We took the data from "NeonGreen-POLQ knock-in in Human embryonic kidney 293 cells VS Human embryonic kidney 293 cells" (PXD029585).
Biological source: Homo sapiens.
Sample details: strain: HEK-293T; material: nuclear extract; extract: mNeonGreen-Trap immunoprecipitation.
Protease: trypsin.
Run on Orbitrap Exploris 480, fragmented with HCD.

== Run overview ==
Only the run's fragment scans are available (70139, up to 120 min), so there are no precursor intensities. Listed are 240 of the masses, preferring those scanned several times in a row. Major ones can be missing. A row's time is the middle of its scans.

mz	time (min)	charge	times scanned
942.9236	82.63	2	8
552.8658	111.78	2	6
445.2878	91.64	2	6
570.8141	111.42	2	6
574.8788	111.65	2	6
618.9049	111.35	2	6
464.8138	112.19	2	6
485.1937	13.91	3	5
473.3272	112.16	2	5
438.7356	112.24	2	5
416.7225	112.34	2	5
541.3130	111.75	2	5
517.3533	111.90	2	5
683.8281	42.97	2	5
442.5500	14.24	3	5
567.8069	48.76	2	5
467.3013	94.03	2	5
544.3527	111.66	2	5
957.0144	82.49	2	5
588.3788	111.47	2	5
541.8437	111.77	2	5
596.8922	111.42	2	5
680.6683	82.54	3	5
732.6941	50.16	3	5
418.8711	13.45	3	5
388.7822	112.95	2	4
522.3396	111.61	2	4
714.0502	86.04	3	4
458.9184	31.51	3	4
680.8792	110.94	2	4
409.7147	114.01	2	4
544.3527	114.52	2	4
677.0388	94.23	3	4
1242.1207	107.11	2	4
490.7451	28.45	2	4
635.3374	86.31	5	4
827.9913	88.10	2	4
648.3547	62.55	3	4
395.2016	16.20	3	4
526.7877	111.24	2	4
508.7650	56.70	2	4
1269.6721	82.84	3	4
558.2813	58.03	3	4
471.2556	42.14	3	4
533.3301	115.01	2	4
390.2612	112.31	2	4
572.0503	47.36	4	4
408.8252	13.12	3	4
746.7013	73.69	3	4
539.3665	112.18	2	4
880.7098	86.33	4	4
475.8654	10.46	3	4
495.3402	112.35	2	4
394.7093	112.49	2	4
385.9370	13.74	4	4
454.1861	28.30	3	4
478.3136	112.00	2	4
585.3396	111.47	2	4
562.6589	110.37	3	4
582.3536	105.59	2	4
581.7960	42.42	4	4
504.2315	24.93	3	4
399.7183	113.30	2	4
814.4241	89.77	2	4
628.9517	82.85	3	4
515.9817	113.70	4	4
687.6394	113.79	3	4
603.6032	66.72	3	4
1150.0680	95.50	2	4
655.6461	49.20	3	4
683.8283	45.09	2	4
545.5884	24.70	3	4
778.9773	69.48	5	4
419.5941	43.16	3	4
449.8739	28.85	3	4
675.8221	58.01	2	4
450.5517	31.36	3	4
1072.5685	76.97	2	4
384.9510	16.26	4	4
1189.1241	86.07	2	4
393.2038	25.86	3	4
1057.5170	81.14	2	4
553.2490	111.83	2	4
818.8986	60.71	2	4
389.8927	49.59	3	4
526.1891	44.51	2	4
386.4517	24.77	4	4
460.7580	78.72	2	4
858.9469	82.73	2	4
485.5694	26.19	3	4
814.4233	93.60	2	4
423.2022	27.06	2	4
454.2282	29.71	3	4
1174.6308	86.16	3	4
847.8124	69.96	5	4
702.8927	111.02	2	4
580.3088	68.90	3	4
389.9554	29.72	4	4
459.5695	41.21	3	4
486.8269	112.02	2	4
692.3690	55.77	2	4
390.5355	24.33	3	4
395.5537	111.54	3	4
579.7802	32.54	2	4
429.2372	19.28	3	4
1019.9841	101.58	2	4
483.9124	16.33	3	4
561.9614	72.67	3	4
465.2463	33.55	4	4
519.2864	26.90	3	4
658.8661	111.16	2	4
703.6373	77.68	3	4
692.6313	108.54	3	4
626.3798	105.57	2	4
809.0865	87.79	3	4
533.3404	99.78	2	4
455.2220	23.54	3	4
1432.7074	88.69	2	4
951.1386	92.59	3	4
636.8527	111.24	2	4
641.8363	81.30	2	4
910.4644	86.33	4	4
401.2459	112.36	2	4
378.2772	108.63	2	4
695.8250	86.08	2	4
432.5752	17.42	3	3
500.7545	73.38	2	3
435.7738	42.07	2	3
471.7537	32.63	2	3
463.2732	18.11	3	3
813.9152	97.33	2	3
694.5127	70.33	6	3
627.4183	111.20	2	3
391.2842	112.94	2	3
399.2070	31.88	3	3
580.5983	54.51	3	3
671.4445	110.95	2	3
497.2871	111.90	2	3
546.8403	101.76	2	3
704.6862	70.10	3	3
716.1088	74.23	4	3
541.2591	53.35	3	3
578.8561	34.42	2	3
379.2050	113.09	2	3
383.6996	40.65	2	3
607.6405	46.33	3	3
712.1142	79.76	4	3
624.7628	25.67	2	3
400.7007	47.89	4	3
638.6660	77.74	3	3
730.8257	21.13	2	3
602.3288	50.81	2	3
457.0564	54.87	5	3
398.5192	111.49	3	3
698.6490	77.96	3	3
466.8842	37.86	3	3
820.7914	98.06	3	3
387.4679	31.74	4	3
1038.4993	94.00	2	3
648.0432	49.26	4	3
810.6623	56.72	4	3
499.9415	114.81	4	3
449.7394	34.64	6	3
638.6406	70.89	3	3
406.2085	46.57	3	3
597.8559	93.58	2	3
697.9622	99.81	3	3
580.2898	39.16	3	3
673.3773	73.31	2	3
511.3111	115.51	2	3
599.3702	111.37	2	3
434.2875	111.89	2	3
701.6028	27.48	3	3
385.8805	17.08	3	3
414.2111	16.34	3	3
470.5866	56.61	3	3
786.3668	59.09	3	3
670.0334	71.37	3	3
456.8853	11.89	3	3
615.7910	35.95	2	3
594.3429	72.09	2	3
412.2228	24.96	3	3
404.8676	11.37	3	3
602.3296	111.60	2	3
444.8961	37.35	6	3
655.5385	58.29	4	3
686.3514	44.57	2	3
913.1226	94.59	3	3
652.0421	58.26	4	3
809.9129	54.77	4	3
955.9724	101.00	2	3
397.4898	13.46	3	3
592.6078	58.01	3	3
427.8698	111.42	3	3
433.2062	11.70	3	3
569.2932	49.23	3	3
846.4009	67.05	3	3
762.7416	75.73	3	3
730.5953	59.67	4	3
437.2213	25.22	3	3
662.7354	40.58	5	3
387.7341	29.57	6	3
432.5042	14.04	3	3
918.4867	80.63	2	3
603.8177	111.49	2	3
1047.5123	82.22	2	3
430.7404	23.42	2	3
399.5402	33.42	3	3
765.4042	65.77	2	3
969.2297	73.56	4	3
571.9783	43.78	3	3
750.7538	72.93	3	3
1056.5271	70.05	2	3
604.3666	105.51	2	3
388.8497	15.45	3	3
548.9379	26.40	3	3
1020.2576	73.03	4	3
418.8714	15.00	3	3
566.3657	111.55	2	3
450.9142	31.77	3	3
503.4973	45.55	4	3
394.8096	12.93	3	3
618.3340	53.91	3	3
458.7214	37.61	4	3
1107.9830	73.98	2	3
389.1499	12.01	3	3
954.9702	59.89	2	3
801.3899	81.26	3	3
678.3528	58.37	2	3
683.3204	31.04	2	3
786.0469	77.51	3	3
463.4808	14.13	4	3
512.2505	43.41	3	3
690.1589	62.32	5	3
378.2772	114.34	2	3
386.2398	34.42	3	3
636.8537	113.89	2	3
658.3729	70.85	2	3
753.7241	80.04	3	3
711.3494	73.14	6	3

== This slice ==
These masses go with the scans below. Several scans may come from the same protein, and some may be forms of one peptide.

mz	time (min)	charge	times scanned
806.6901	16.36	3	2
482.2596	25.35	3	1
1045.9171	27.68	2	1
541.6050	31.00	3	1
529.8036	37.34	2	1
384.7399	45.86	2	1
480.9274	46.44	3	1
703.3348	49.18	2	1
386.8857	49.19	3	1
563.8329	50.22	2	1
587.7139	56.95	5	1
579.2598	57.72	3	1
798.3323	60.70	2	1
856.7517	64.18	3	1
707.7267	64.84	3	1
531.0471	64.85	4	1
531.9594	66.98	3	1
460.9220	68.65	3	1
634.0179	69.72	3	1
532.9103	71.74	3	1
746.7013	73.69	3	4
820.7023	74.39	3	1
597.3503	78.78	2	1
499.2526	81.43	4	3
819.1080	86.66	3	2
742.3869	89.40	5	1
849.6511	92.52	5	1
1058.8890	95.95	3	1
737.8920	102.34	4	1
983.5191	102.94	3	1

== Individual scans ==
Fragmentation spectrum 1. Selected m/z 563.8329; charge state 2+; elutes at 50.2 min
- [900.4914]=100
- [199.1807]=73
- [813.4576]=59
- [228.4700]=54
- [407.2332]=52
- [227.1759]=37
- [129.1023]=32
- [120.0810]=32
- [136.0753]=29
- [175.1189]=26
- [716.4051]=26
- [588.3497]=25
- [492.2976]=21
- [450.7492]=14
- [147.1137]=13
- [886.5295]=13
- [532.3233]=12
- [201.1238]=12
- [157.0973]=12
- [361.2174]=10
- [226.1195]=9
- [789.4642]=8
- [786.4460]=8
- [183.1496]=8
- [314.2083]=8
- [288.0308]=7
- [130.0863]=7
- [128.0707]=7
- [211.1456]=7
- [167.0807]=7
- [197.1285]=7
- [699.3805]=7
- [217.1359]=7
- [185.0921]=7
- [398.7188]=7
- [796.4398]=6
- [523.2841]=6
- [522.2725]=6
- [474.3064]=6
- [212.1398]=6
Peaks accounted for: y1 +R 175.1189, y3 +SV 361.2174, y4 +L 474.3064, y5 +N 588.3497, y6 +Q 716.4051, y7 +P 813.4576, y7(2+) 407.2332, y8 +S 900.4914, y8(2+) 450.7492, b2 +LI 227.1759, b3 +S 314.2083, y6-17 699.3805, y7-17 796.4398, y7-17(2+) 398.7188, a2 199.1807, internal-SP-28 157.0973, internal-SP-18 167.0807, internal-SP 185.0921, internal-IS 201.1238, internal-PQ 226.1195
Top candidate: LISPQNLSVR (very strong, 99%)
Source protein: Probable helicase senataxin (SETX, Q7Z333)

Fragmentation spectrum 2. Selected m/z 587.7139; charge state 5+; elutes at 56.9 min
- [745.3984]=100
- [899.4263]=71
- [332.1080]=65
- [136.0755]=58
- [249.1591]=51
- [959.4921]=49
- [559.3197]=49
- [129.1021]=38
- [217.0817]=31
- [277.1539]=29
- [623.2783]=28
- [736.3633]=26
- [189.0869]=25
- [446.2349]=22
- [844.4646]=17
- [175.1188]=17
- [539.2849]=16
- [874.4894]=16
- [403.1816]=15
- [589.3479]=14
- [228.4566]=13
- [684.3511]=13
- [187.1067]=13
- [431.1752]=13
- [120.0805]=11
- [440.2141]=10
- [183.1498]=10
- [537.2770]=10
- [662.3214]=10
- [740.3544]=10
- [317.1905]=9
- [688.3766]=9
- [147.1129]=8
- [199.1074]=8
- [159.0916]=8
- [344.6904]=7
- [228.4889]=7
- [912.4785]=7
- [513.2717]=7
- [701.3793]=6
Peaks accounted for: none
Top candidate: none found

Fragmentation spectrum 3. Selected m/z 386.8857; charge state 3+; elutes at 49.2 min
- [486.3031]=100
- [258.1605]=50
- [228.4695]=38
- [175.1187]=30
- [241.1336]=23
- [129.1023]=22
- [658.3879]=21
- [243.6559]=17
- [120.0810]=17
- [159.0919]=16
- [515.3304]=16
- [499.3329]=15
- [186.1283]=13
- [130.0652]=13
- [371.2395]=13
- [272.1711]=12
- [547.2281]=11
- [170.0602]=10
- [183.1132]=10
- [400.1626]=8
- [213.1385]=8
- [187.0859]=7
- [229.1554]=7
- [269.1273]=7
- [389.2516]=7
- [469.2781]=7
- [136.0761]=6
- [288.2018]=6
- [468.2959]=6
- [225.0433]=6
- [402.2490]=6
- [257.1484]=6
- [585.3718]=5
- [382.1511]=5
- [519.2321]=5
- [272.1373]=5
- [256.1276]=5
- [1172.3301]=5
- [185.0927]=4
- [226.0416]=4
Peaks accounted for: y1 +R 175.1187, y2 +P 272.1711, y3 +V 371.2395, y4 +K 499.3329, b3 +HFD 400.1626, b4 +F 547.2281, b3-18 382.1511, a4 519.2321, immonium F 120.0810
Top candidate: HFDFLKVPR (strong, 95%)
Source protein: AarF domain-containing protein kinase 1 (ADCK1, Q86TW2)

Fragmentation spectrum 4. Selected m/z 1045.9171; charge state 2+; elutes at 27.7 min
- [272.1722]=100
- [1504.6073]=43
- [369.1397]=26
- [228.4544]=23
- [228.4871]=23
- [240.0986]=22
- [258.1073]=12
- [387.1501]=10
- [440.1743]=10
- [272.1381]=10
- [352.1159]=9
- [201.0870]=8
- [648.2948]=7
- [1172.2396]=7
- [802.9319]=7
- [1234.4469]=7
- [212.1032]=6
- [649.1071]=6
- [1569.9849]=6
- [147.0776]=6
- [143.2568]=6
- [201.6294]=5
Peaks accounted for: y2 +PR 272.1722, y6 648.2948, y13 1504.6073, b2 +EQ 258.1073, b3 +E 387.1501, b2-18 240.0986, b3-18 369.1397, b4-18 440.1743, internal-EA 201.0870
Top candidate: EQEAEPEEQEEDSSSDPR (strong, 90%)
Source protein: Microfibrillar-associated protein 1 (MFAP1, P55081)

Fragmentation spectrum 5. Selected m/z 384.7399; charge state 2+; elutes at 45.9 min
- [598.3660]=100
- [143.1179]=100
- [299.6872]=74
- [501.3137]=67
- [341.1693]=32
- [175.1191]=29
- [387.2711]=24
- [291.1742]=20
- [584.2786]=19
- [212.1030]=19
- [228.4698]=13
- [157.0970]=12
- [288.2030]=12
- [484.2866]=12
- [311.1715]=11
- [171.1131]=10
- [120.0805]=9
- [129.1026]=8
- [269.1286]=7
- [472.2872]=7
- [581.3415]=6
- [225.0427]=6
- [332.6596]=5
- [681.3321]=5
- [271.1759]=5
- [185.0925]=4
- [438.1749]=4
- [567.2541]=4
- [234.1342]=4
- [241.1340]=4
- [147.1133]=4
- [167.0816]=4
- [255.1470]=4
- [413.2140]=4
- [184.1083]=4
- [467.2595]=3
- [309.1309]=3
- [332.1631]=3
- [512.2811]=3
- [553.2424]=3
Peaks accounted for: y1 +R 175.1191, y2 +L 288.2030, y3 +V 387.2711, y4 +N 501.3137, y5 +P 598.3660, y5(2+) 299.6872, b2 +GI 171.1131, y2-17 271.1759, y4-17 484.2866, y5-17 581.3415, y5-17(2+) 291.1742, a2 143.1179, internal-PN-28 184.1083, internal-PN 212.1030, internal-PNV 311.1715
Top candidate: GIPNVLR (strong, 85%)
Source protein: Cytochrome b-c1 complex subunit 8 (UQCRQ, O14949)

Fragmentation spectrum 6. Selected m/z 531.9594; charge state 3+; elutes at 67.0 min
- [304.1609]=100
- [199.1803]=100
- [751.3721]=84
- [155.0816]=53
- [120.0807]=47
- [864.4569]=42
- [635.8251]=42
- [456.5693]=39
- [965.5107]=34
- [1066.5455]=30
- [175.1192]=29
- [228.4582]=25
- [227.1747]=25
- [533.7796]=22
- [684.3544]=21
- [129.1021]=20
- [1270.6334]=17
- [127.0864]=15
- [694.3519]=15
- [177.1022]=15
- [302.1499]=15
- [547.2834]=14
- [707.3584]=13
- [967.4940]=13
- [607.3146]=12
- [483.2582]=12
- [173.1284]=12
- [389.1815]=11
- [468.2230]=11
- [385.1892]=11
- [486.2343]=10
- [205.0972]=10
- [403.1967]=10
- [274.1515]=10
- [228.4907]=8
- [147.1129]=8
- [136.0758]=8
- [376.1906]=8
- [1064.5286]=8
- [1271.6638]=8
Peaks accounted for: y1 +R 175.1192, y2 +E 304.1609, y4 +KD 547.2834, y5 +F 694.3519, y6 +G 751.3721, y6(2+) 376.1906, y7 +L 864.4569, y8 +T 965.5107, y8(2+) 483.2582, y9 +T 1066.5455, y9(2+) 533.7796, y10(2+) +F 607.3146, y11 +G 1270.6334, y11(2+) 635.8251, y12(2+) +P 684.3544, y12(3+) 456.5693, b2 +LL 227.1747, a2 199.1803, internal-PG-28 127.0864, internal-PG 155.0816, internal-GF-28 177.1022, internal-GF 205.0972, internal-PGF 302.1499, internal-PGFT 403.1967, immonium F 120.0807
Top candidate: LLPGFTTLGFKDER (very strong, 99%)
Source protein: Bromodomain-containing protein 9 (BRD9, Q9H8M2)

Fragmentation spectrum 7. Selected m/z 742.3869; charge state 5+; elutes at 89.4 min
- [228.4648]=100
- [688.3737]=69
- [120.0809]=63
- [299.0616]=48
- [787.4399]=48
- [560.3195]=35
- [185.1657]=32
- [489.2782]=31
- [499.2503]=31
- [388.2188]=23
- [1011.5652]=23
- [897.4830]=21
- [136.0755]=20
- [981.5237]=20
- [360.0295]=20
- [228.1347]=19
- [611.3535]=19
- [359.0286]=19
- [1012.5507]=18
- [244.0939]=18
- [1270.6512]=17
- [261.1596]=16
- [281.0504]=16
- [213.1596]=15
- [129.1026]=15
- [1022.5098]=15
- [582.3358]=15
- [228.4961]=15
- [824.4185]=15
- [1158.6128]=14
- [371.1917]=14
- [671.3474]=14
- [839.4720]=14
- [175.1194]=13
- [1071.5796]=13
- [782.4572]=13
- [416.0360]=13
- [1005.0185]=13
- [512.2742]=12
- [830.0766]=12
Peaks accounted for: y5 582.3358, y7 +SL 782.4572, y10 +GTA 1011.5652, y12(2+) +PL 611.3535, y23(2+) 1270.6512, b2 +QV 228.1347, b6(2+) 371.1917, b15(2+) 897.4830, b17(2+) +QS 1005.0185, y1-18 129.1026, y19-18(2+) 1022.5098, immonium F 120.0809
Top candidate: QVIREDLGKEIHDLFQSFDDTPLGTASLAQVHK (strong, 90%)
Source protein: AarF domain-containing protein kinase 1 (ADCK1, Q86TW2)

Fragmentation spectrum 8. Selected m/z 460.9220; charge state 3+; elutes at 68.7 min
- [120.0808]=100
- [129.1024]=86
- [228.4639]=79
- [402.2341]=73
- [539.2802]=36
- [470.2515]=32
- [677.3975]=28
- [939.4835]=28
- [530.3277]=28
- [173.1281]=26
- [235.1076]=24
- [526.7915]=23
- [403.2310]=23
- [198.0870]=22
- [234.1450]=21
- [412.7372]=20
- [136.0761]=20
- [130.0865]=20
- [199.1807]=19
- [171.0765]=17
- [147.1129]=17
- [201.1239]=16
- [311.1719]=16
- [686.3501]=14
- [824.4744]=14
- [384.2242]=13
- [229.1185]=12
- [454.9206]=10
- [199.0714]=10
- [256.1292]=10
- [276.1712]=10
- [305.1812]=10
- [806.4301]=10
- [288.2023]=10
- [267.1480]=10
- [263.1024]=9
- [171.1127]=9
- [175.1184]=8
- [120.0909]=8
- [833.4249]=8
Peaks accounted for: y1 +K 147.1129, y2 +S 234.1450, y3 +A 305.1812, y4 +P 402.2341, y5 +K 530.3277, y6 +F 677.3975, y7 +F 824.4744, y7(2+) 412.7372, y8 +D 939.4835, y8(2+) 470.2515, y9(2+) +I 526.7915, y1-18 129.1024, y1-17 130.0865, y4-18 384.2242, b2-18 198.0870, b2-17 199.0714, b3-18 311.1719, b5-18 539.2802, b6-18 686.3501, b7-18 833.4249, precursor-18(3+) 454.9206, internal-SI-28 173.1281, internal-SI 201.1239, internal-ID 229.1185, internal-DF-28 235.1076, internal-PAS 256.1292, internal-DF 263.1024, internal-FK 276.1712, immonium F 120.0808
Top candidate: QSIIDFFKPASK (very strong, 99%)
Source protein: SMC5-SMC6 complex localization factor protein 2 (SLF2, Q8IX21)

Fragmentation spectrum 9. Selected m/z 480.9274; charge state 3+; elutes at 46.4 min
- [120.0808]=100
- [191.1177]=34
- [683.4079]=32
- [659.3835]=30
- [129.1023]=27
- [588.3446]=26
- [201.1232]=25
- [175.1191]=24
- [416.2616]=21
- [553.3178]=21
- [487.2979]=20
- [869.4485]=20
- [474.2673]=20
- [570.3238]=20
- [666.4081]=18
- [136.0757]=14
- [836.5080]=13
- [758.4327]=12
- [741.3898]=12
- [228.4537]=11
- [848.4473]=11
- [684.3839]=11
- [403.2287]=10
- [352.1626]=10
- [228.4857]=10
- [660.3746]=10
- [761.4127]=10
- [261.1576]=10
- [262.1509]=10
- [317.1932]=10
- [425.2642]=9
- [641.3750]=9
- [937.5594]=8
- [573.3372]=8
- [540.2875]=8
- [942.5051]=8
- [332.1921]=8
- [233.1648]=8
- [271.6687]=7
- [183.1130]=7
Peaks accounted for: y1 +R 175.1191, y3 +HL 425.2642, y4 +Q 553.3178, y5 +I 666.4081, y7 +GL 836.5080, y8 +T 937.5594, a2 191.1177, immonium F 120.0808
Top candidate: AFNGNTGLIQHLR (very strong, 99%)
Source protein: Zinc finger protein with KRAB and SCAN domains 8 (ZKSCAN8, Q15776)
Likely interfering peptide: SGKSPILVATAVAAR (3+, m/z 480.96): y3 317.1932, y4 416.2616, y5 487.2979, b6 570.3238, y6 588.3446, y7 659.3835, b7 683.4079

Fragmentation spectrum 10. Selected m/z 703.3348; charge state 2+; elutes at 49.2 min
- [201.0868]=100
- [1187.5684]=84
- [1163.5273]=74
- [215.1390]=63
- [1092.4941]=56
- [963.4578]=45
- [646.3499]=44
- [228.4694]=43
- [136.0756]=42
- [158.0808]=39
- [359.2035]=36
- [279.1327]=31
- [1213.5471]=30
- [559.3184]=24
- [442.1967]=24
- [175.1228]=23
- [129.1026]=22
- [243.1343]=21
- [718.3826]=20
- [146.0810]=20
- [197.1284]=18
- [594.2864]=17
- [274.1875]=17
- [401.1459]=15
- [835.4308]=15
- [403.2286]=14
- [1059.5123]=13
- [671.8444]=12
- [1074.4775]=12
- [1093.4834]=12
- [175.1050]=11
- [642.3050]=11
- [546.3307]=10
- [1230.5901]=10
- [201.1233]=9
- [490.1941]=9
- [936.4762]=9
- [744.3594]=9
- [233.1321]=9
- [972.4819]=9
Peaks accounted for: y2 +VR 274.1875, y3 +E 403.2286, y5 +GV 559.3184, y6 +S 646.3499, y9 +D[Dehydrated]GY 963.4578, y10 +E 1092.4941, y11 +A 1163.5273, b2 +EL 243.1343, y10-18 1074.4775, b12-18 1213.5471, a2 215.1390, internal-AE 201.0868, immonium Y 136.0756
Top candidate: ELAED[Dehydrated]GYSGVEVR (strong, 85%)
Source protein: Small ribosomal subunit protein uS3 (RPS3, P23396)

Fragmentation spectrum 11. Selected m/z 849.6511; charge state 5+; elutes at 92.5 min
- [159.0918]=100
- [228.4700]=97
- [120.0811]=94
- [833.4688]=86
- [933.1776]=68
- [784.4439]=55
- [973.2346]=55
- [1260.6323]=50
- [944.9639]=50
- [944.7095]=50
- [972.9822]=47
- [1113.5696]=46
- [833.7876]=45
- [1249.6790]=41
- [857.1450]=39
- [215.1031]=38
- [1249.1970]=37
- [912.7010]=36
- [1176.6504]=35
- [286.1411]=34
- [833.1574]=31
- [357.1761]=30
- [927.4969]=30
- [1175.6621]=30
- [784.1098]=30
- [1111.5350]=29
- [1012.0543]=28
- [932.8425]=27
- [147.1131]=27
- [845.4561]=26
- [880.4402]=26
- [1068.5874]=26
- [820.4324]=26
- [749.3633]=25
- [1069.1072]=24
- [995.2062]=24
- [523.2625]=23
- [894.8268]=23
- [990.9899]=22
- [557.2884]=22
Peaks accounted for: y1 +K 147.1131, y18(2+) 1012.0543, y19(2+) +L 1068.5874, y21(2+) +TL 1175.6621, y21(3+) 784.1098, y22(2+) +F 1249.1970, y24(3+) +NA 894.8268, y25(3+) +N 932.8425, b5 523.2625, b7 +PE 749.3633, b11 1113.5696, b11(2+) 557.2884, b12 +F 1260.6323, y6-17(2+) 357.1761, immonium F 120.0811, immonium W 159.0918, y21(3+)+i 784.4439, y25(3+)+i 933.1776
Top candidate: VTGQHPEVPPAFWNNAFTLLSAVSLPRREPTVSSFYVK as its M+2 isotope (strong, 90%)
Source protein: Nucleolar complex protein 4 homolog (NOC4L, Q9BVI4)

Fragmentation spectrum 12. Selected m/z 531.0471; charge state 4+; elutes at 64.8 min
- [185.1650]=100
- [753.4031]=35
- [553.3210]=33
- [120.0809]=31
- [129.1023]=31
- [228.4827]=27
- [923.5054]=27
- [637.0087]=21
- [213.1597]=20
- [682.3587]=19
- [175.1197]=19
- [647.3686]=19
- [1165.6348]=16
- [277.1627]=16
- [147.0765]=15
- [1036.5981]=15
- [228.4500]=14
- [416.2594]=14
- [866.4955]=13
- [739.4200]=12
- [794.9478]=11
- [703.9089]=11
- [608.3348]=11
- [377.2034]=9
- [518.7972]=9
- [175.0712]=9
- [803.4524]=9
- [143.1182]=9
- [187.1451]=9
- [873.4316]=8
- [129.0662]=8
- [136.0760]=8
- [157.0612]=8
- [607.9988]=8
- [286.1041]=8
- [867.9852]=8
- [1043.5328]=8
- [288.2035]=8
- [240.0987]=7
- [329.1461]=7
Peaks accounted for: y1 +R 175.1197, y2 +L 288.2035, y3 +Q 416.2594, y4 +H 553.3210, y4(2+) 277.1627, y5 +E 682.3587, y6 +A 753.4031, y6(2+) 377.2034, y7 +L 866.4955, y8 +G 923.5054, y9 +L 1036.5981, y9(2+) 518.7972, y10 +E 1165.6348, y11(2+) +K 647.3686, y12(2+) +L 703.9089, y13(2+) +A 739.4200, y14(2+) +Q 803.4524, y15(2+) +E 867.9852, y16(3+) +S 607.9988, y17(3+) +S 637.0087, b2 +LV 213.1597, y14-17(2+) 794.9478, a2 185.1650, internal-SS-28 147.0765, internal-SS-18 157.0612, internal-SS 175.0712, internal-EQA 329.1461, y16(3+)+i 608.3348
Top candidate: LVSSEQALKELGLAEHQLR (very strong, 99%)
Source protein: Integrator complex subunit 11 (INTS11, Q5TA45)

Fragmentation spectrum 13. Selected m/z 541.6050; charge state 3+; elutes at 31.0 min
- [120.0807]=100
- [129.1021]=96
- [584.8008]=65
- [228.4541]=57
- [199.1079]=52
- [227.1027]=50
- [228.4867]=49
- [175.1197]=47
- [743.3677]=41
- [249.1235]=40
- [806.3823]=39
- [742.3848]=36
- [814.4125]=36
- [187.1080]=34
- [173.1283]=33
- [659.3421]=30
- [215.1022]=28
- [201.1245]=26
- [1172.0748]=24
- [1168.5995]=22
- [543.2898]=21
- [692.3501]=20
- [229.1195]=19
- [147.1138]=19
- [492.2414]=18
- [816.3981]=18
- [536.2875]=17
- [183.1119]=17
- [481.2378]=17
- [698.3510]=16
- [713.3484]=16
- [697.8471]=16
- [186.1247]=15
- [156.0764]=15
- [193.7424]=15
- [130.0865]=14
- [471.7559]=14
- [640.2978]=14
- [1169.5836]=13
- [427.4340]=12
Peaks accounted for: y1 +R 175.1197, y5 543.2898, y7 +AE 743.3677, y8 +A 814.4125, y9(2+) +K 471.7559, y11 +PE 1168.5995, y11(2+) 584.8008, y13(2+) +PE 697.8471, b2 +LD 229.1195, a2 201.1245, y13(2+)+i 698.3510
Top candidate: LDPEPEKAAESPSPR (very strong, 99%)
Source protein: Uncharacterized protein KIAA1671 (KIAA1671, Q9BY89)

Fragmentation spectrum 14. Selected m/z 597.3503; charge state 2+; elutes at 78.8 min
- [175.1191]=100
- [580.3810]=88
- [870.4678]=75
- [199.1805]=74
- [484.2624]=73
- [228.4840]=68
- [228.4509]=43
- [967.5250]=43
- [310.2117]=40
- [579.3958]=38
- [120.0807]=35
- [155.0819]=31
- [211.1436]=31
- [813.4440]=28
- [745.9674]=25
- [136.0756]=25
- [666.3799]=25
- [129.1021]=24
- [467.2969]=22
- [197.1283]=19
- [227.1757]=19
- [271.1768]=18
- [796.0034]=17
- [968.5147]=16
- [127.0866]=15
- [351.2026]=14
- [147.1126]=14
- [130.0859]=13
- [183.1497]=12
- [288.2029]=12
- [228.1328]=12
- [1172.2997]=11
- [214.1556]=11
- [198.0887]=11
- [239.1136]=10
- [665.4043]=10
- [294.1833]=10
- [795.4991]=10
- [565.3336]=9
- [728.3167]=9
Against scan 6, this peptide measures about 400.17 Da lighter. The peaks in common include scan 6's b2. Shifted by that mass: scan 6's y4 to 147.1126 (y1 here), y5 to 294.1833 (y2 here), y6 to 351.2026 (y3 here), y8 to 565.3336 (y5 here), y9 to 666.3799 (y6 here).
Peaks accounted for: y1 +K 147.1126, y2 +F 294.1833, y3 +G 351.2026, y5 +TL 565.3336, y6 +T 666.3799, y7 +F 813.4440, y8 +G 870.4678, y9 +P 967.5250, y9(2+) 484.2624, b2 +LL 227.1757, y1-18 129.1021, y1-17 130.0859, a2 199.1805, immonium F 120.0807
Top candidate: LLPGFTTLGFK (very strong, 99%)
Source protein: Bromodomain-containing protein 9 (BRD9, Q9H8M2)

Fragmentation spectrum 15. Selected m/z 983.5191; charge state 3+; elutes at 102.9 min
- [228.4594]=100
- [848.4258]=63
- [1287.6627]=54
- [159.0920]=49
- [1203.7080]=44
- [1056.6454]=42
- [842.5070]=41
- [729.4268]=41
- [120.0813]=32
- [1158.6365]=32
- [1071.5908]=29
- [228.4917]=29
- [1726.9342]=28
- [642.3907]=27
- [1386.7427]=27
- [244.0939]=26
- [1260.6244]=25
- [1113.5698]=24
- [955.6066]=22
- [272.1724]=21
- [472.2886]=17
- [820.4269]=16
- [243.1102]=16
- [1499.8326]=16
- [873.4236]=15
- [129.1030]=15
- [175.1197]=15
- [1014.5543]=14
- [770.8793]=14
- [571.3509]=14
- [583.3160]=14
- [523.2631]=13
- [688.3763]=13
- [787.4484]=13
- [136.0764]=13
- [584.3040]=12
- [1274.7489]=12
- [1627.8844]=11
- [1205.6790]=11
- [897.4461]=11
Peaks accounted for: y1 +R 175.1197, y2 +P 272.1724, y4 +SL 472.2886, y5 +V 571.3509, y6 +A 642.3907, y7 +S 729.4268, y8 +L 842.5070, y9 +L 955.6066, y10 +T 1056.6454, y11 +F 1203.7080, y12 +A 1274.7489, b5 523.2631, b8 +PEV 848.4258, b11 +PPA 1113.5698, b12 +F 1260.6244, b16(2+) 873.4236, a8 820.4269, immonium F 120.0813, immonium W 159.0920
Top candidate: VTGQHPEVPPAFWNNAFTLLSAVSLPR (very strong, 99%)
Source protein: Nucleolar complex protein 4 homolog (NOC4L, Q9BVI4)

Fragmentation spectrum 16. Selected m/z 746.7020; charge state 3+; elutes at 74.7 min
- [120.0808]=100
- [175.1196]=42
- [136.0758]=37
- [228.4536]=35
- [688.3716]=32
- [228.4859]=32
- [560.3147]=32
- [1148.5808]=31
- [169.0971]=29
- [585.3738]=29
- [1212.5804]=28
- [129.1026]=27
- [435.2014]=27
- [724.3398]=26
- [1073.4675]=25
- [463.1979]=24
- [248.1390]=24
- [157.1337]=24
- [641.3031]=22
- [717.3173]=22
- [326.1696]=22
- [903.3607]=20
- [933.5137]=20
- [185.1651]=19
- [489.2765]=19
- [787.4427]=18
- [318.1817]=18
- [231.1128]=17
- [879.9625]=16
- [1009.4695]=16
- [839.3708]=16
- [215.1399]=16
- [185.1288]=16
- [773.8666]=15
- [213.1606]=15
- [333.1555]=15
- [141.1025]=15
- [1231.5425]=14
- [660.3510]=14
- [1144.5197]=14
Peaks accounted for: y1 +R 175.1196, y5 641.3031, y7 +M[Oxidation]D 903.3607, y9 +GI 1073.4675, y10 +A 1144.5197, y11 +S 1231.5425, y13(2+) +TT 717.3173, y14(2+) +L 773.8666, b3 +QFG 333.1555, y7-64 839.3708, y9-64 1009.4695, b4-17 463.1979, b7-18 787.4427, b11-17 1148.5808, a2 248.1390, internal-GFI 318.1817, immonium F 120.0808
Top candidate: QFGFIVLTTSAGIM[Oxidation]DHEEAR (strong, 90%)
Source protein: Small ribosomal subunit protein uS8 (RPS15A, P62244)

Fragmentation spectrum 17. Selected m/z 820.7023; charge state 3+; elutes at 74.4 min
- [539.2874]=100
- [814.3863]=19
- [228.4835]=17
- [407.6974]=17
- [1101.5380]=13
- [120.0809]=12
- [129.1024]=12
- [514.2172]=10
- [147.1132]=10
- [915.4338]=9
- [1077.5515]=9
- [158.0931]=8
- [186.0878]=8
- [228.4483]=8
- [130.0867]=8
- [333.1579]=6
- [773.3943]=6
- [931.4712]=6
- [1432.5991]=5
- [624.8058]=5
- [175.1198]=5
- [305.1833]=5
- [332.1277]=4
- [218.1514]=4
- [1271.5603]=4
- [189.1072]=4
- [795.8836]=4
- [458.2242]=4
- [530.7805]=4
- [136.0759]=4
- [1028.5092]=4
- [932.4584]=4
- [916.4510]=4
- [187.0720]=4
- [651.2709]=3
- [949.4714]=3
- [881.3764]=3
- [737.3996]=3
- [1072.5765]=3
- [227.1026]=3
Peaks accounted for: y1 +R 175.1198, y6 814.3863, y6(2+) 407.6974, y7 +T 915.4338, y7(2+) 458.2242, y8 +I 1028.5092, b3 +LCD 332.1277, b14 1432.5991, y1-17 158.0931, a2 189.1072, immonium F 120.0809, immonium Y 136.0759
Top candidate: LCDFGSASHVADNDITPY[Phospho]LVSR (weak, 45%) / LCDFGSASHVADNDITPYLVS[Phospho]R (very weak, 10%)
The site of the modification is ambiguous.
Source protein: Serine/threonine-protein kinase PRP4 homolog (PRP4K, Q13523), if the peptide is right

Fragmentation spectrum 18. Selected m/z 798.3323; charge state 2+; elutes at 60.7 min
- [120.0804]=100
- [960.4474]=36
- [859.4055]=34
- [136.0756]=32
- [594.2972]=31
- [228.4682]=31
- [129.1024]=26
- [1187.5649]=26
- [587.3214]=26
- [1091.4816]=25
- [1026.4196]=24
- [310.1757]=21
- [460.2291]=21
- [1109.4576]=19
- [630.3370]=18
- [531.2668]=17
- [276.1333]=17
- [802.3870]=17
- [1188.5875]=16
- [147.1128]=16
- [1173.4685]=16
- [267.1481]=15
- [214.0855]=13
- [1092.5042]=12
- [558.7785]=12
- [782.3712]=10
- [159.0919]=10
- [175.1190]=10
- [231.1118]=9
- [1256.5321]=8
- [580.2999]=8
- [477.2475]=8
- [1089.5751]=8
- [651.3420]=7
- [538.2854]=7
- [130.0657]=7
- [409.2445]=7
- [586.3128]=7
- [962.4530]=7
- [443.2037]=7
Peaks accounted for: y1 +K 147.1128, y2 +Y 310.1757, y3 +V 409.2445, y4 +E 538.2854, y8 1026.4196, y9 +M[Oxidation] 1173.4685, b3 +GAF 276.1333, y1-18 129.1024, y9-64 1109.4576, y10-64 1256.5321, immonium F 120.0804, immonium Y 136.0756
Top candidate: GAFFM[Oxidation]DEDEEVYK (very strong, 99%)
Source protein: Microfibrillar-associated protein 1 (MFAP1, P55081)

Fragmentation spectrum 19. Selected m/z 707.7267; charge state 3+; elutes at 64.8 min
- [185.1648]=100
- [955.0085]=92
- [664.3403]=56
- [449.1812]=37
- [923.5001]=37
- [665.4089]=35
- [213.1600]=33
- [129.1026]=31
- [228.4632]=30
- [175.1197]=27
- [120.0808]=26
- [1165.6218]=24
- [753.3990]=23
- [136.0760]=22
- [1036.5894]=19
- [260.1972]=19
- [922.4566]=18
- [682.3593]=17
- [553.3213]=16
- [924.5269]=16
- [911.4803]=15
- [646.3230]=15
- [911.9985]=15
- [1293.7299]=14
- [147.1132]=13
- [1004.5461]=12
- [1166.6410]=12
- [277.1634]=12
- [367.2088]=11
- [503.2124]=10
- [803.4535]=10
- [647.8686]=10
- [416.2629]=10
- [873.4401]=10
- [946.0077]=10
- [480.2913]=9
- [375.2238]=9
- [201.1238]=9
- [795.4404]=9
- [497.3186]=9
Same neutral mass as scan 12, at another charge and at about the same time. The peaks in common include that scan's y4, y4(2+), y5, y6, y8, y9, y10 and y14(2+).
Peaks accounted for: y1 +R 175.1197, y3 +QL 416.2629, y4 +H 553.3213, y4(2+) 277.1634, y5 +E 682.3593, y6 +A 753.3990, y8 +GL 923.5001, y9 +L 1036.5894, y10 +E 1165.6218, y11 +K 1293.7299, y14(2+) +QAL 803.4535, y16(2+) +SE 911.4803, y17(2+) +S 955.0085, y18(2+) +V 1004.5461, b2 +LV 213.1600, y5-18 664.3403, y17-18(2+) 946.0077, a2 185.1648
Top candidate: LVSSEQALKELGLAEHQLR (very strong, 99%)
Source protein: Integrator complex subunit 11 (INTS11, Q5TA45)

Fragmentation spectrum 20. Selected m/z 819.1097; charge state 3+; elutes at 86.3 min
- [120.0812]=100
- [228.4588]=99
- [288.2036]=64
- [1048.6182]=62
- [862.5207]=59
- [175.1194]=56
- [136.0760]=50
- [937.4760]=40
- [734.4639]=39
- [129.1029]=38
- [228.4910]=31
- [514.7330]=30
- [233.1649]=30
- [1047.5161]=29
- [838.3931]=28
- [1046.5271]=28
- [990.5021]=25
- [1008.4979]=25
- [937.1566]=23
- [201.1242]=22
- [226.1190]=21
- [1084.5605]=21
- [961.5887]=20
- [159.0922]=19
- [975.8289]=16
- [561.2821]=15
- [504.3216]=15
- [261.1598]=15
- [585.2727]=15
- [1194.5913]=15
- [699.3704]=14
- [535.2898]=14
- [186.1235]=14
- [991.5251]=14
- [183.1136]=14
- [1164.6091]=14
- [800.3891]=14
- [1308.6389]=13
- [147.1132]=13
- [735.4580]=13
Peaks accounted for: y1 +R 175.1194, y6 734.4639, y7 +Q 862.5207, y8 +V 961.5887, y9 +S 1048.6182, b7 699.3704, b9 +YQ 990.5021, b10 +G 1047.5161, b11 +F 1194.5913, b12 +N 1308.6389, b18-18(2+) 937.4760, immonium F 120.0812, immonium Y 136.0760
Top candidate: SDGLRGLYQGFNVSVQGIIIYR (strong, 90%)
Source protein: ADP/ATP translocase 1 (SLC25A4, P12235)

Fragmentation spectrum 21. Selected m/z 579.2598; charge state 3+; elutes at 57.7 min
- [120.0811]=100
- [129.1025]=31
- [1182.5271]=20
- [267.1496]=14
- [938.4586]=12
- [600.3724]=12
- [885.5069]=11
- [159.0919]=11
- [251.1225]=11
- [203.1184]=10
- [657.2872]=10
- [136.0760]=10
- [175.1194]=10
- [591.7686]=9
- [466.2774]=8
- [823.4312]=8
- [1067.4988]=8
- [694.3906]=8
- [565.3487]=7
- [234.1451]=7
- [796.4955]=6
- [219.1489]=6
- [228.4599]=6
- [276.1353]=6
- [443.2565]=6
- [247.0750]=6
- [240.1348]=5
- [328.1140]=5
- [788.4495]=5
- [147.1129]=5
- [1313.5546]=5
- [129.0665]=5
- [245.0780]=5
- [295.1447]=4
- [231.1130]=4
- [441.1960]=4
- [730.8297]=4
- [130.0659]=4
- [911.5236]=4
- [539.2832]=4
Peaks accounted for: y1 +R 175.1194, y3 +YK 466.2774, y4 +V 565.3487, y5 +E 694.3906, y6 +E 823.4312, y7 +D 938.4586, y8 +E 1067.4988, y9 +D 1182.5271, y9(2+) 591.7686, y10 +M 1313.5546, y10(2+) 657.2872, y11(2+) +F 730.8297, b2 +GA 129.0665, b3 +F 276.1353, internal-DE 245.0780, internal-MD 247.0750, internal-FF-28 267.1496, internal-FF 295.1447, immonium F 120.0811, immonium Y 136.0760
Top candidate: GAFFMDEDEEVYKR (very strong, 99%)
Source protein: Microfibrillar-associated protein 1 (MFAP1, P55081)

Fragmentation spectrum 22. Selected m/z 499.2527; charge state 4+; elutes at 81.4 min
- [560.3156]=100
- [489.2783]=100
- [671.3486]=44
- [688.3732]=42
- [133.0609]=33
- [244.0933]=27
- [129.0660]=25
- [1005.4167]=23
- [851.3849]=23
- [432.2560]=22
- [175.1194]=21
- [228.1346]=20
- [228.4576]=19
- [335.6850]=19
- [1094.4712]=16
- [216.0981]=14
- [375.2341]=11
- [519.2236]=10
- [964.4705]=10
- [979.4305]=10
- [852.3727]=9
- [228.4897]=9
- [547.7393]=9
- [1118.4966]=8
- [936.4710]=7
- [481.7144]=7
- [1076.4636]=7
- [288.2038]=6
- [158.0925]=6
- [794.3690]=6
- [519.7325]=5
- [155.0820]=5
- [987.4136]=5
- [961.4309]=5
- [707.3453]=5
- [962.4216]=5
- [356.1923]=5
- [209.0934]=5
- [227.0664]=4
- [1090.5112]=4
Peaks accounted for: y1 +R 175.1194, y2 +L 288.2038, y3 +S 375.2341, y4 +G 432.2560, y5 +Q 560.3156, y6 +Q 688.3732, b2 +AG 129.0660, y1-17 158.0925, y6-17 671.3486, y6-18(2+) 335.6850
Top candidate: AGHPPSDGQQRATQQGSLR as its M+3 isotope (strong, 90%)
Source protein: AF4/FMR2 family member 3 (AFF3, P51826)

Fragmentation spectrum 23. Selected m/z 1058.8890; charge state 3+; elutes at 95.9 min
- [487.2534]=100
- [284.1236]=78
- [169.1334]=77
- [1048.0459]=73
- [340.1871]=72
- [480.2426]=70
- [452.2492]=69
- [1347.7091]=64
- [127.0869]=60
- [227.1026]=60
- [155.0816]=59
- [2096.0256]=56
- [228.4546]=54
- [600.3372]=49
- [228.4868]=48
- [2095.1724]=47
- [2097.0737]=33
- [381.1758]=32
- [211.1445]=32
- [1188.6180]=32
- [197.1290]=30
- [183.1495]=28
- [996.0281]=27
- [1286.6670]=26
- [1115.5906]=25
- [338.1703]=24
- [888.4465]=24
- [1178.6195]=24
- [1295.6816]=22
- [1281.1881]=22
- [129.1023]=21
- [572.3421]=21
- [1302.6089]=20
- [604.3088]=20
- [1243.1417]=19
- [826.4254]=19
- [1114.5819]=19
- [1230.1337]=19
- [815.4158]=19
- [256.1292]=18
Peaks accounted for: y5 604.3088, y12 1302.6089, y20(2+) 1048.0459, y25(2+) 1347.7091, b2 +GP 155.0816, b3 +E 284.1236, b4 +P 381.1758, b5 +V 480.2426, a2 127.0869, a3 256.1292, a5 452.2492, internal-PLE 340.1871, internal-PLEF 487.2534, internal-PLEFI 600.3372
Top candidate: GPEPVPLEFIPAQGLLGRPGELCAQHFTLS as its M+1 isotope (weak, 60%)
Source protein: Nucleolar complex protein 4 homolog (NOC4L, Q9BVI4), if the peptide is right

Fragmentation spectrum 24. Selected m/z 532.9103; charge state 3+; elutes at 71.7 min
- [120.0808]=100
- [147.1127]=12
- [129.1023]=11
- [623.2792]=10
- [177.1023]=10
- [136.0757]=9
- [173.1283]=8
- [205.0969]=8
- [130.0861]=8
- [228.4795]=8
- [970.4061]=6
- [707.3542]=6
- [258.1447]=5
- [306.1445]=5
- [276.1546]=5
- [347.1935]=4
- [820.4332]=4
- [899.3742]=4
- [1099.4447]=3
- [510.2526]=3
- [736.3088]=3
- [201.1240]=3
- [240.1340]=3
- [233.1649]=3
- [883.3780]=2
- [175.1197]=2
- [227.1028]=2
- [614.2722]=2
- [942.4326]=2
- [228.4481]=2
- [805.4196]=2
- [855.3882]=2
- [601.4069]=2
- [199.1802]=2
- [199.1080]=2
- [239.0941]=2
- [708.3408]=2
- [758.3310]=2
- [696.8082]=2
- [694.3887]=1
Peaks accounted for: y1 +K 147.1127, y2 +E 276.1546, y3 +A 347.1935, y4 +Y 510.2526, y11(2+) 623.2792, y12(2+) +F 696.8082, b2 +FG 205.0969, y1-18 129.1023, y1-17 130.0861, y2-18 258.1447, y6-18 758.3310, y11-18(2+) 614.2722, a2 177.1023, internal-PE-28 199.1080, internal-PE 227.1028, immonium F 120.0808, immonium Y 136.0757
Top candidate: FGFPEGSVELYAEK with an aluminium ion in place of three protons (+23.958 Da) (unlocalised) (weak, 40%)
Source protein: Small ribosomal subunit protein uS3 (RPS3, P23396), if the peptide is right

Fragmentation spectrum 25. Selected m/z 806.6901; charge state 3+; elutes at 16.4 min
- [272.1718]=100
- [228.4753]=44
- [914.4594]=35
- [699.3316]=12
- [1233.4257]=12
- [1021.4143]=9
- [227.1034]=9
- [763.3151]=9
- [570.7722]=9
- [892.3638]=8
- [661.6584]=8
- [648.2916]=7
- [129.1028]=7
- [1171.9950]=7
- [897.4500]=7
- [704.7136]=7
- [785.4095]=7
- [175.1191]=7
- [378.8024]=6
Peaks accounted for: y1 +R 175.1191, y2 +P 272.1718, y6 648.2916, y7 +D 763.3151, y8 +E 892.3638, y9 +E 1021.4143, b7 785.4095, b8 +E 914.4594, b10(2+) +PE 570.7722, b12(2+) +EQ 699.3316, internal-EP 227.1034
Top candidate: KAKEQEAEPEEQEEDSSSDPR (strong, 90%)
Source protein: Microfibrillar-associated protein 1 (MFAP1, P55081)

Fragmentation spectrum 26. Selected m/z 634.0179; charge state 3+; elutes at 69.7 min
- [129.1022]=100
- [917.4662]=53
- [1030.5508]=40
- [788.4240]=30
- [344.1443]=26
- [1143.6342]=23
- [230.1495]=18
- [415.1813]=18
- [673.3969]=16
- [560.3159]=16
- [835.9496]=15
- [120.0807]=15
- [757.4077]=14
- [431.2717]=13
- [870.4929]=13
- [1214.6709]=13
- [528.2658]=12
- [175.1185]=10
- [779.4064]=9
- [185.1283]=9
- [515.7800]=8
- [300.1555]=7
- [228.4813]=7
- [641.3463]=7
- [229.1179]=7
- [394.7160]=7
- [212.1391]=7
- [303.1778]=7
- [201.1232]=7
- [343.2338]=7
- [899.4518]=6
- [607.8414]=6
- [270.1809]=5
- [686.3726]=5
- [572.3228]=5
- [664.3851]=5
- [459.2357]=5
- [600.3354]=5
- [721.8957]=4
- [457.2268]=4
Peaks accounted for: y1 +R 175.1185, y2 +Q 303.1778, y3 +K 431.2717, y4 +E 560.3159, y5 +L 673.3969, y6 +D 788.4240, y6(2+) 394.7160, y7 +E 917.4662, y7(2+) 459.2357, y8 +L 1030.5508, y8(2+) 515.7800, y9 +L 1143.6342, y9(2+) 572.3228, y10 +A 1214.6709, y10(2+) 607.8414, y11(2+) +L 664.3851, y12(2+) +D 721.8957, y13(2+) +D 779.4064, y14(2+) +L 835.9496, y15(3+) +K 600.3354, b2 +TK 230.1495, b3 +L 343.2338, b6 +DDL 686.3726, b7 +A 757.4077, b8 +L 870.4929, y7-18 899.4518, b2-18 212.1391, internal-LA 185.1283, internal-LD-28 201.1232, internal-LD 229.1179, internal-DLA 300.1555, internal-LDD 344.1443, internal-DDLA 415.1813, internal-LDDL 457.2268
Top candidate: TKLDDLALLEDLEKQR (very strong, 99%)
Source protein: Serine/threonine-protein kinase PRP4 homolog (PRP4K, Q13523)

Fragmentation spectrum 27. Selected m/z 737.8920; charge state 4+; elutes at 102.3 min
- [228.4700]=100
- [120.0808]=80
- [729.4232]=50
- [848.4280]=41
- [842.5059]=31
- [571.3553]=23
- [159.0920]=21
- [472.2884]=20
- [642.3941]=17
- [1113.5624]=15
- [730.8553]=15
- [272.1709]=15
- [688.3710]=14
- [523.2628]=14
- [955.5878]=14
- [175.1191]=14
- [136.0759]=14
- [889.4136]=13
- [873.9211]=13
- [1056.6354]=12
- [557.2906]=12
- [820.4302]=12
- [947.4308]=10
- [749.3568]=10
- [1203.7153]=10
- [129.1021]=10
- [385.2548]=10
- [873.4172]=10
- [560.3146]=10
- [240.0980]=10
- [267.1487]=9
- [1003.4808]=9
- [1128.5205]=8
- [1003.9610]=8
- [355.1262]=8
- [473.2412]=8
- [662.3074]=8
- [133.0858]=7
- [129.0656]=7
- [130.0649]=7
Same neutral mass as scan 15, in a different charge state. Recurring here: that scan's y4, y5, y6, y7, y8, y9, y10 and y11.
Peaks accounted for: y1 +R 175.1191, y2 +P 272.1709, y3 +L 385.2548, y4 +S 472.2884, y5 +V 571.3553, y6 +A 642.3941, y7 +S 729.4232, y8 +L 842.5059, y9 +L 955.5878, y10 +T 1056.6354, y11 +F 1203.7153, b5 523.2628, b7 +PE 749.3568, b8 +V 848.4280, b9(2+) +P 473.2412, b11 +PA 1113.5624, b11(2+) 557.2906, b16(2+) 873.4172, a8 820.4302, immonium F 120.0808, immonium W 159.0920, b16(2+)+i 873.9211
Top candidate: VTGQHPEVPPAFWNNAFTLLSAVSLPR (very strong, 99%)
Source protein: Nucleolar complex protein 4 homolog (NOC4L, Q9BVI4)

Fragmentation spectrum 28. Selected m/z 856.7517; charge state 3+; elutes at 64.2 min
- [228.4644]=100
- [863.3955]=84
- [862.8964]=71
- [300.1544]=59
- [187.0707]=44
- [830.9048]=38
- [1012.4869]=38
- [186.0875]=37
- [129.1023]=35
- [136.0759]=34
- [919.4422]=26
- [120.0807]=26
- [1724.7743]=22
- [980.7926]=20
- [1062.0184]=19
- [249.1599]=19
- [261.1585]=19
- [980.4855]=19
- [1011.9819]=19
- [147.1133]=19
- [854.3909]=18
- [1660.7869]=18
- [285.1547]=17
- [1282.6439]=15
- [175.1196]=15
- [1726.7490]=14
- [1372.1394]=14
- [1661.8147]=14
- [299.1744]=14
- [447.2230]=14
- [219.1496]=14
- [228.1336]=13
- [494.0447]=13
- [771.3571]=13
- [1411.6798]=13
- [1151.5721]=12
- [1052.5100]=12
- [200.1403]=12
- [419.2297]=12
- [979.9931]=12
Peaks accounted for: y1 +K 147.1133, y10 1052.5100, y11 +V 1151.5721, y13 +EM 1411.6798, y16 +PSE 1724.7743, y16(2+) 862.8964, y17(2+) +L 919.4422, y19(2+) +GQ 1011.9819, b2 +GE 187.0707, b3 +L 300.1544, b4 +F 447.2230, y1-18 129.1023, y16-64 1660.7869, y16-64(2+) 830.9048, y16-17(2+) 854.3909, a4 419.2297, internal-VGQ 285.1547, immonium F 120.0807, y16(2+)+i 863.3955, y19(2+)+i 1012.4869
Top candidate: GELFVGQLPSEEMVM[Oxidation]TGSQGATRK (strong, 90%)
Source protein: Nucleolar complex protein 4 homolog (NOC4L, Q9BVI4)

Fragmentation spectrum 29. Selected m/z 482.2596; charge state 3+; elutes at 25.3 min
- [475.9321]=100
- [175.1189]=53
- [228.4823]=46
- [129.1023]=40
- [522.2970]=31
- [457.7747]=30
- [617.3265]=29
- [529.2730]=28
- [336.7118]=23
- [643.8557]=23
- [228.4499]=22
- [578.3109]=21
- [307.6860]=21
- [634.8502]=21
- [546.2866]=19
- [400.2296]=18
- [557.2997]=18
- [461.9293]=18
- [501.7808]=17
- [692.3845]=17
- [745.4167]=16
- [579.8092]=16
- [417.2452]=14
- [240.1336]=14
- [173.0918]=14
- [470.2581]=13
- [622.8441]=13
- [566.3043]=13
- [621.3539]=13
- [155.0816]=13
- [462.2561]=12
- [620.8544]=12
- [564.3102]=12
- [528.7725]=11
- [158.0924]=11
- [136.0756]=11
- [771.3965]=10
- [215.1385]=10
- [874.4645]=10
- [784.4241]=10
Peaks accounted for: y1 +R 175.1189, y3 +IE 417.2452, y4 +E 546.2866, y5 +A 617.3265, y6 +K 745.4167, y7 +E 874.4645, y8(2+) +K 501.7808, y9(2+) +E 566.3043, y10(2+) +L 622.8441, y1-17 158.0924, y9-18(2+) 557.2997, a2 173.0918
Top candidate: EALEKEKAEIER (very strong, 99%)
Source protein: Microfibrillar-associated protein 1 (MFAP1, P55081)

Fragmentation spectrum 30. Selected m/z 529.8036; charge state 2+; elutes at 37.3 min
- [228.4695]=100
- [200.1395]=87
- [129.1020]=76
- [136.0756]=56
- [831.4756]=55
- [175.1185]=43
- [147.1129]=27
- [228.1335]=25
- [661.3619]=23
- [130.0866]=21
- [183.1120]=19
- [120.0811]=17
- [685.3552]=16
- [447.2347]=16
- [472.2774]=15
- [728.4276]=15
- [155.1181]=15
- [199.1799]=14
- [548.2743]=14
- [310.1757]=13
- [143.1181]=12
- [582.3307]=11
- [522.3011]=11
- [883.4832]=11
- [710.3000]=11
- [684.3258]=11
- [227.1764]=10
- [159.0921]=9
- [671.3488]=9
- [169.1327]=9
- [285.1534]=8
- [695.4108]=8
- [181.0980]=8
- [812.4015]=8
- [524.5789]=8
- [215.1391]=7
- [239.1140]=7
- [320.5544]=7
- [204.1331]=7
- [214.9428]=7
Peaks accounted for: y1 +K 147.1129, y2 +Y 310.1757, y3 +H 447.2347, y4 +T 548.2743, y5 +I 661.3619, y7 +GI 831.4756, b2 +NI 228.1335, b3 +G 285.1534, y1-18 129.1020, y1-17 130.0866, a2 200.1395, internal-II-28 199.1799, internal-IT 215.1391, internal-II 227.1764, internal-TH 239.1140, immonium Y 136.0756
Top candidate: NIGIITHYK (very strong, 99%)
Source protein: Probable helicase senataxin (SETX, Q7Z333)

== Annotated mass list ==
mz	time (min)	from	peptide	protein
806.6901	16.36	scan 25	KAKEQEAEPEEQEEDSSSDPR	MFAP1
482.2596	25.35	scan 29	EALEKEKAEIER	MFAP1
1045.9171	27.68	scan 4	EQEAEPEEQEEDSSSDPR	MFAP1
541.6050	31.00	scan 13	LDPEPEKAAESPSPR	KIAA1671
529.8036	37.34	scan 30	NIGIITHYK	SETX
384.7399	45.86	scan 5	GIPNVLR	UQCRQ
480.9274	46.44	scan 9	AFNGNTGLIQHLR	ZKSCAN8
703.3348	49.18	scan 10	ELAED[Dehydrated]GYSGVEVR	RPS3
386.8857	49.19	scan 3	HFDFLKVPR	ADCK1
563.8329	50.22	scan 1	LISPQNLSVR	SETX
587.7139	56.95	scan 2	no label	-
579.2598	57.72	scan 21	GAFFMDEDEEVYKR	MFAP1
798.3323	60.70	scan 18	GAFFM[Oxidation]DEDEEVYK	MFAP1
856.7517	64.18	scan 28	GELFVGQLPSEEMVM[Oxidation]TGSQGATRK	NOC4L
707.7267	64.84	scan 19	LVSSEQALKELGLAEHQLR	INTS11
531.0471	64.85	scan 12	LVSSEQALKELGLAEHQLR	INTS11
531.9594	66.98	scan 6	LLPGFTTLGFKDER	BRD9
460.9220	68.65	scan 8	QSIIDFFKPASK	SLF2
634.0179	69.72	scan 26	TKLDDLALLEDLEKQR	PRP4K
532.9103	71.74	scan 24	FGFPEGSVELYAEK with an aluminium ion in place of three protons (+23.958 Da); the site is not settled (only a guess)	RPS3, if the peptide is right
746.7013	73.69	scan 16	QFGFIVLTTSAGIM[Oxidation]DHEEAR	RPS15A
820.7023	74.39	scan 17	LCDFGSASHVADNDITPY[Phospho]LVSR (only a guess)	PRP4K, if the peptide is right
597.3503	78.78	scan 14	LLPGFTTLGFK	BRD9
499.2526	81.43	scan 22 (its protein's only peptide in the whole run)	AGHPPSDGQQRATQQGSLR as its M+3 isotope	AFF3 (rests on one peptide)
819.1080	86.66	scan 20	SDGLRGLYQGFNVSVQGIIIYR	SLC25A4
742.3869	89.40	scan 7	QVIREDLGKEIHDLFQSFDDTPLGTASLAQVHK	ADCK1
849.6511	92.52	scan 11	VTGQHPEVPPAFWNNAFTLLSAVSLPRREPTVSSFYVK as its M+2 isotope	NOC4L
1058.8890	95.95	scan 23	GPEPVPLEFIPAQGLLGRPGELCAQHFTLS as its M+1 isotope (uncertain)	NOC4L, if the peptide is right
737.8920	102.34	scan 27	VTGQHPEVPPAFWNNAFTLLSAVSLPR	NOC4L
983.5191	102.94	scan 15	VTGQHPEVPPAFWNNAFTLLSAVSLPR	NOC4L

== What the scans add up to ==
- Scans 1 and 30: 2 peptides of Probable helicase senataxin (SETX, Q7Z333). These scans cover residues 1328-1337 and 2341-2349 of its 2677 residues.
- Scans 3 and 7: 2 peptides of AarF domain-containing protein kinase 1 (ADCK1, Q86TW2). These scans cover residues 139-171 and 249-257 of its 530 residues.
- Scans 4, 18, 21, 25 and 29: 5 peptides of Microfibrillar-associated protein 1 (MFAP1, P55081). These scans cover residues 65-85, 295-306 and 345-358 of its 439 residues.
- Scans 6 and 14: 2 peptides of Bromodomain-containing protein 9 (BRD9, Q9H8M2). These scans cover residues 363-376 of its 597 residues.
- Scans 11, 15, 27 and 28: 3 peptides of Nucleolar complex protein 4 homolog (NOC4L, Q9BVI4). These scans cover residues 64-87 and 195-232 of its 516 residues. Scan 23 may belong here too.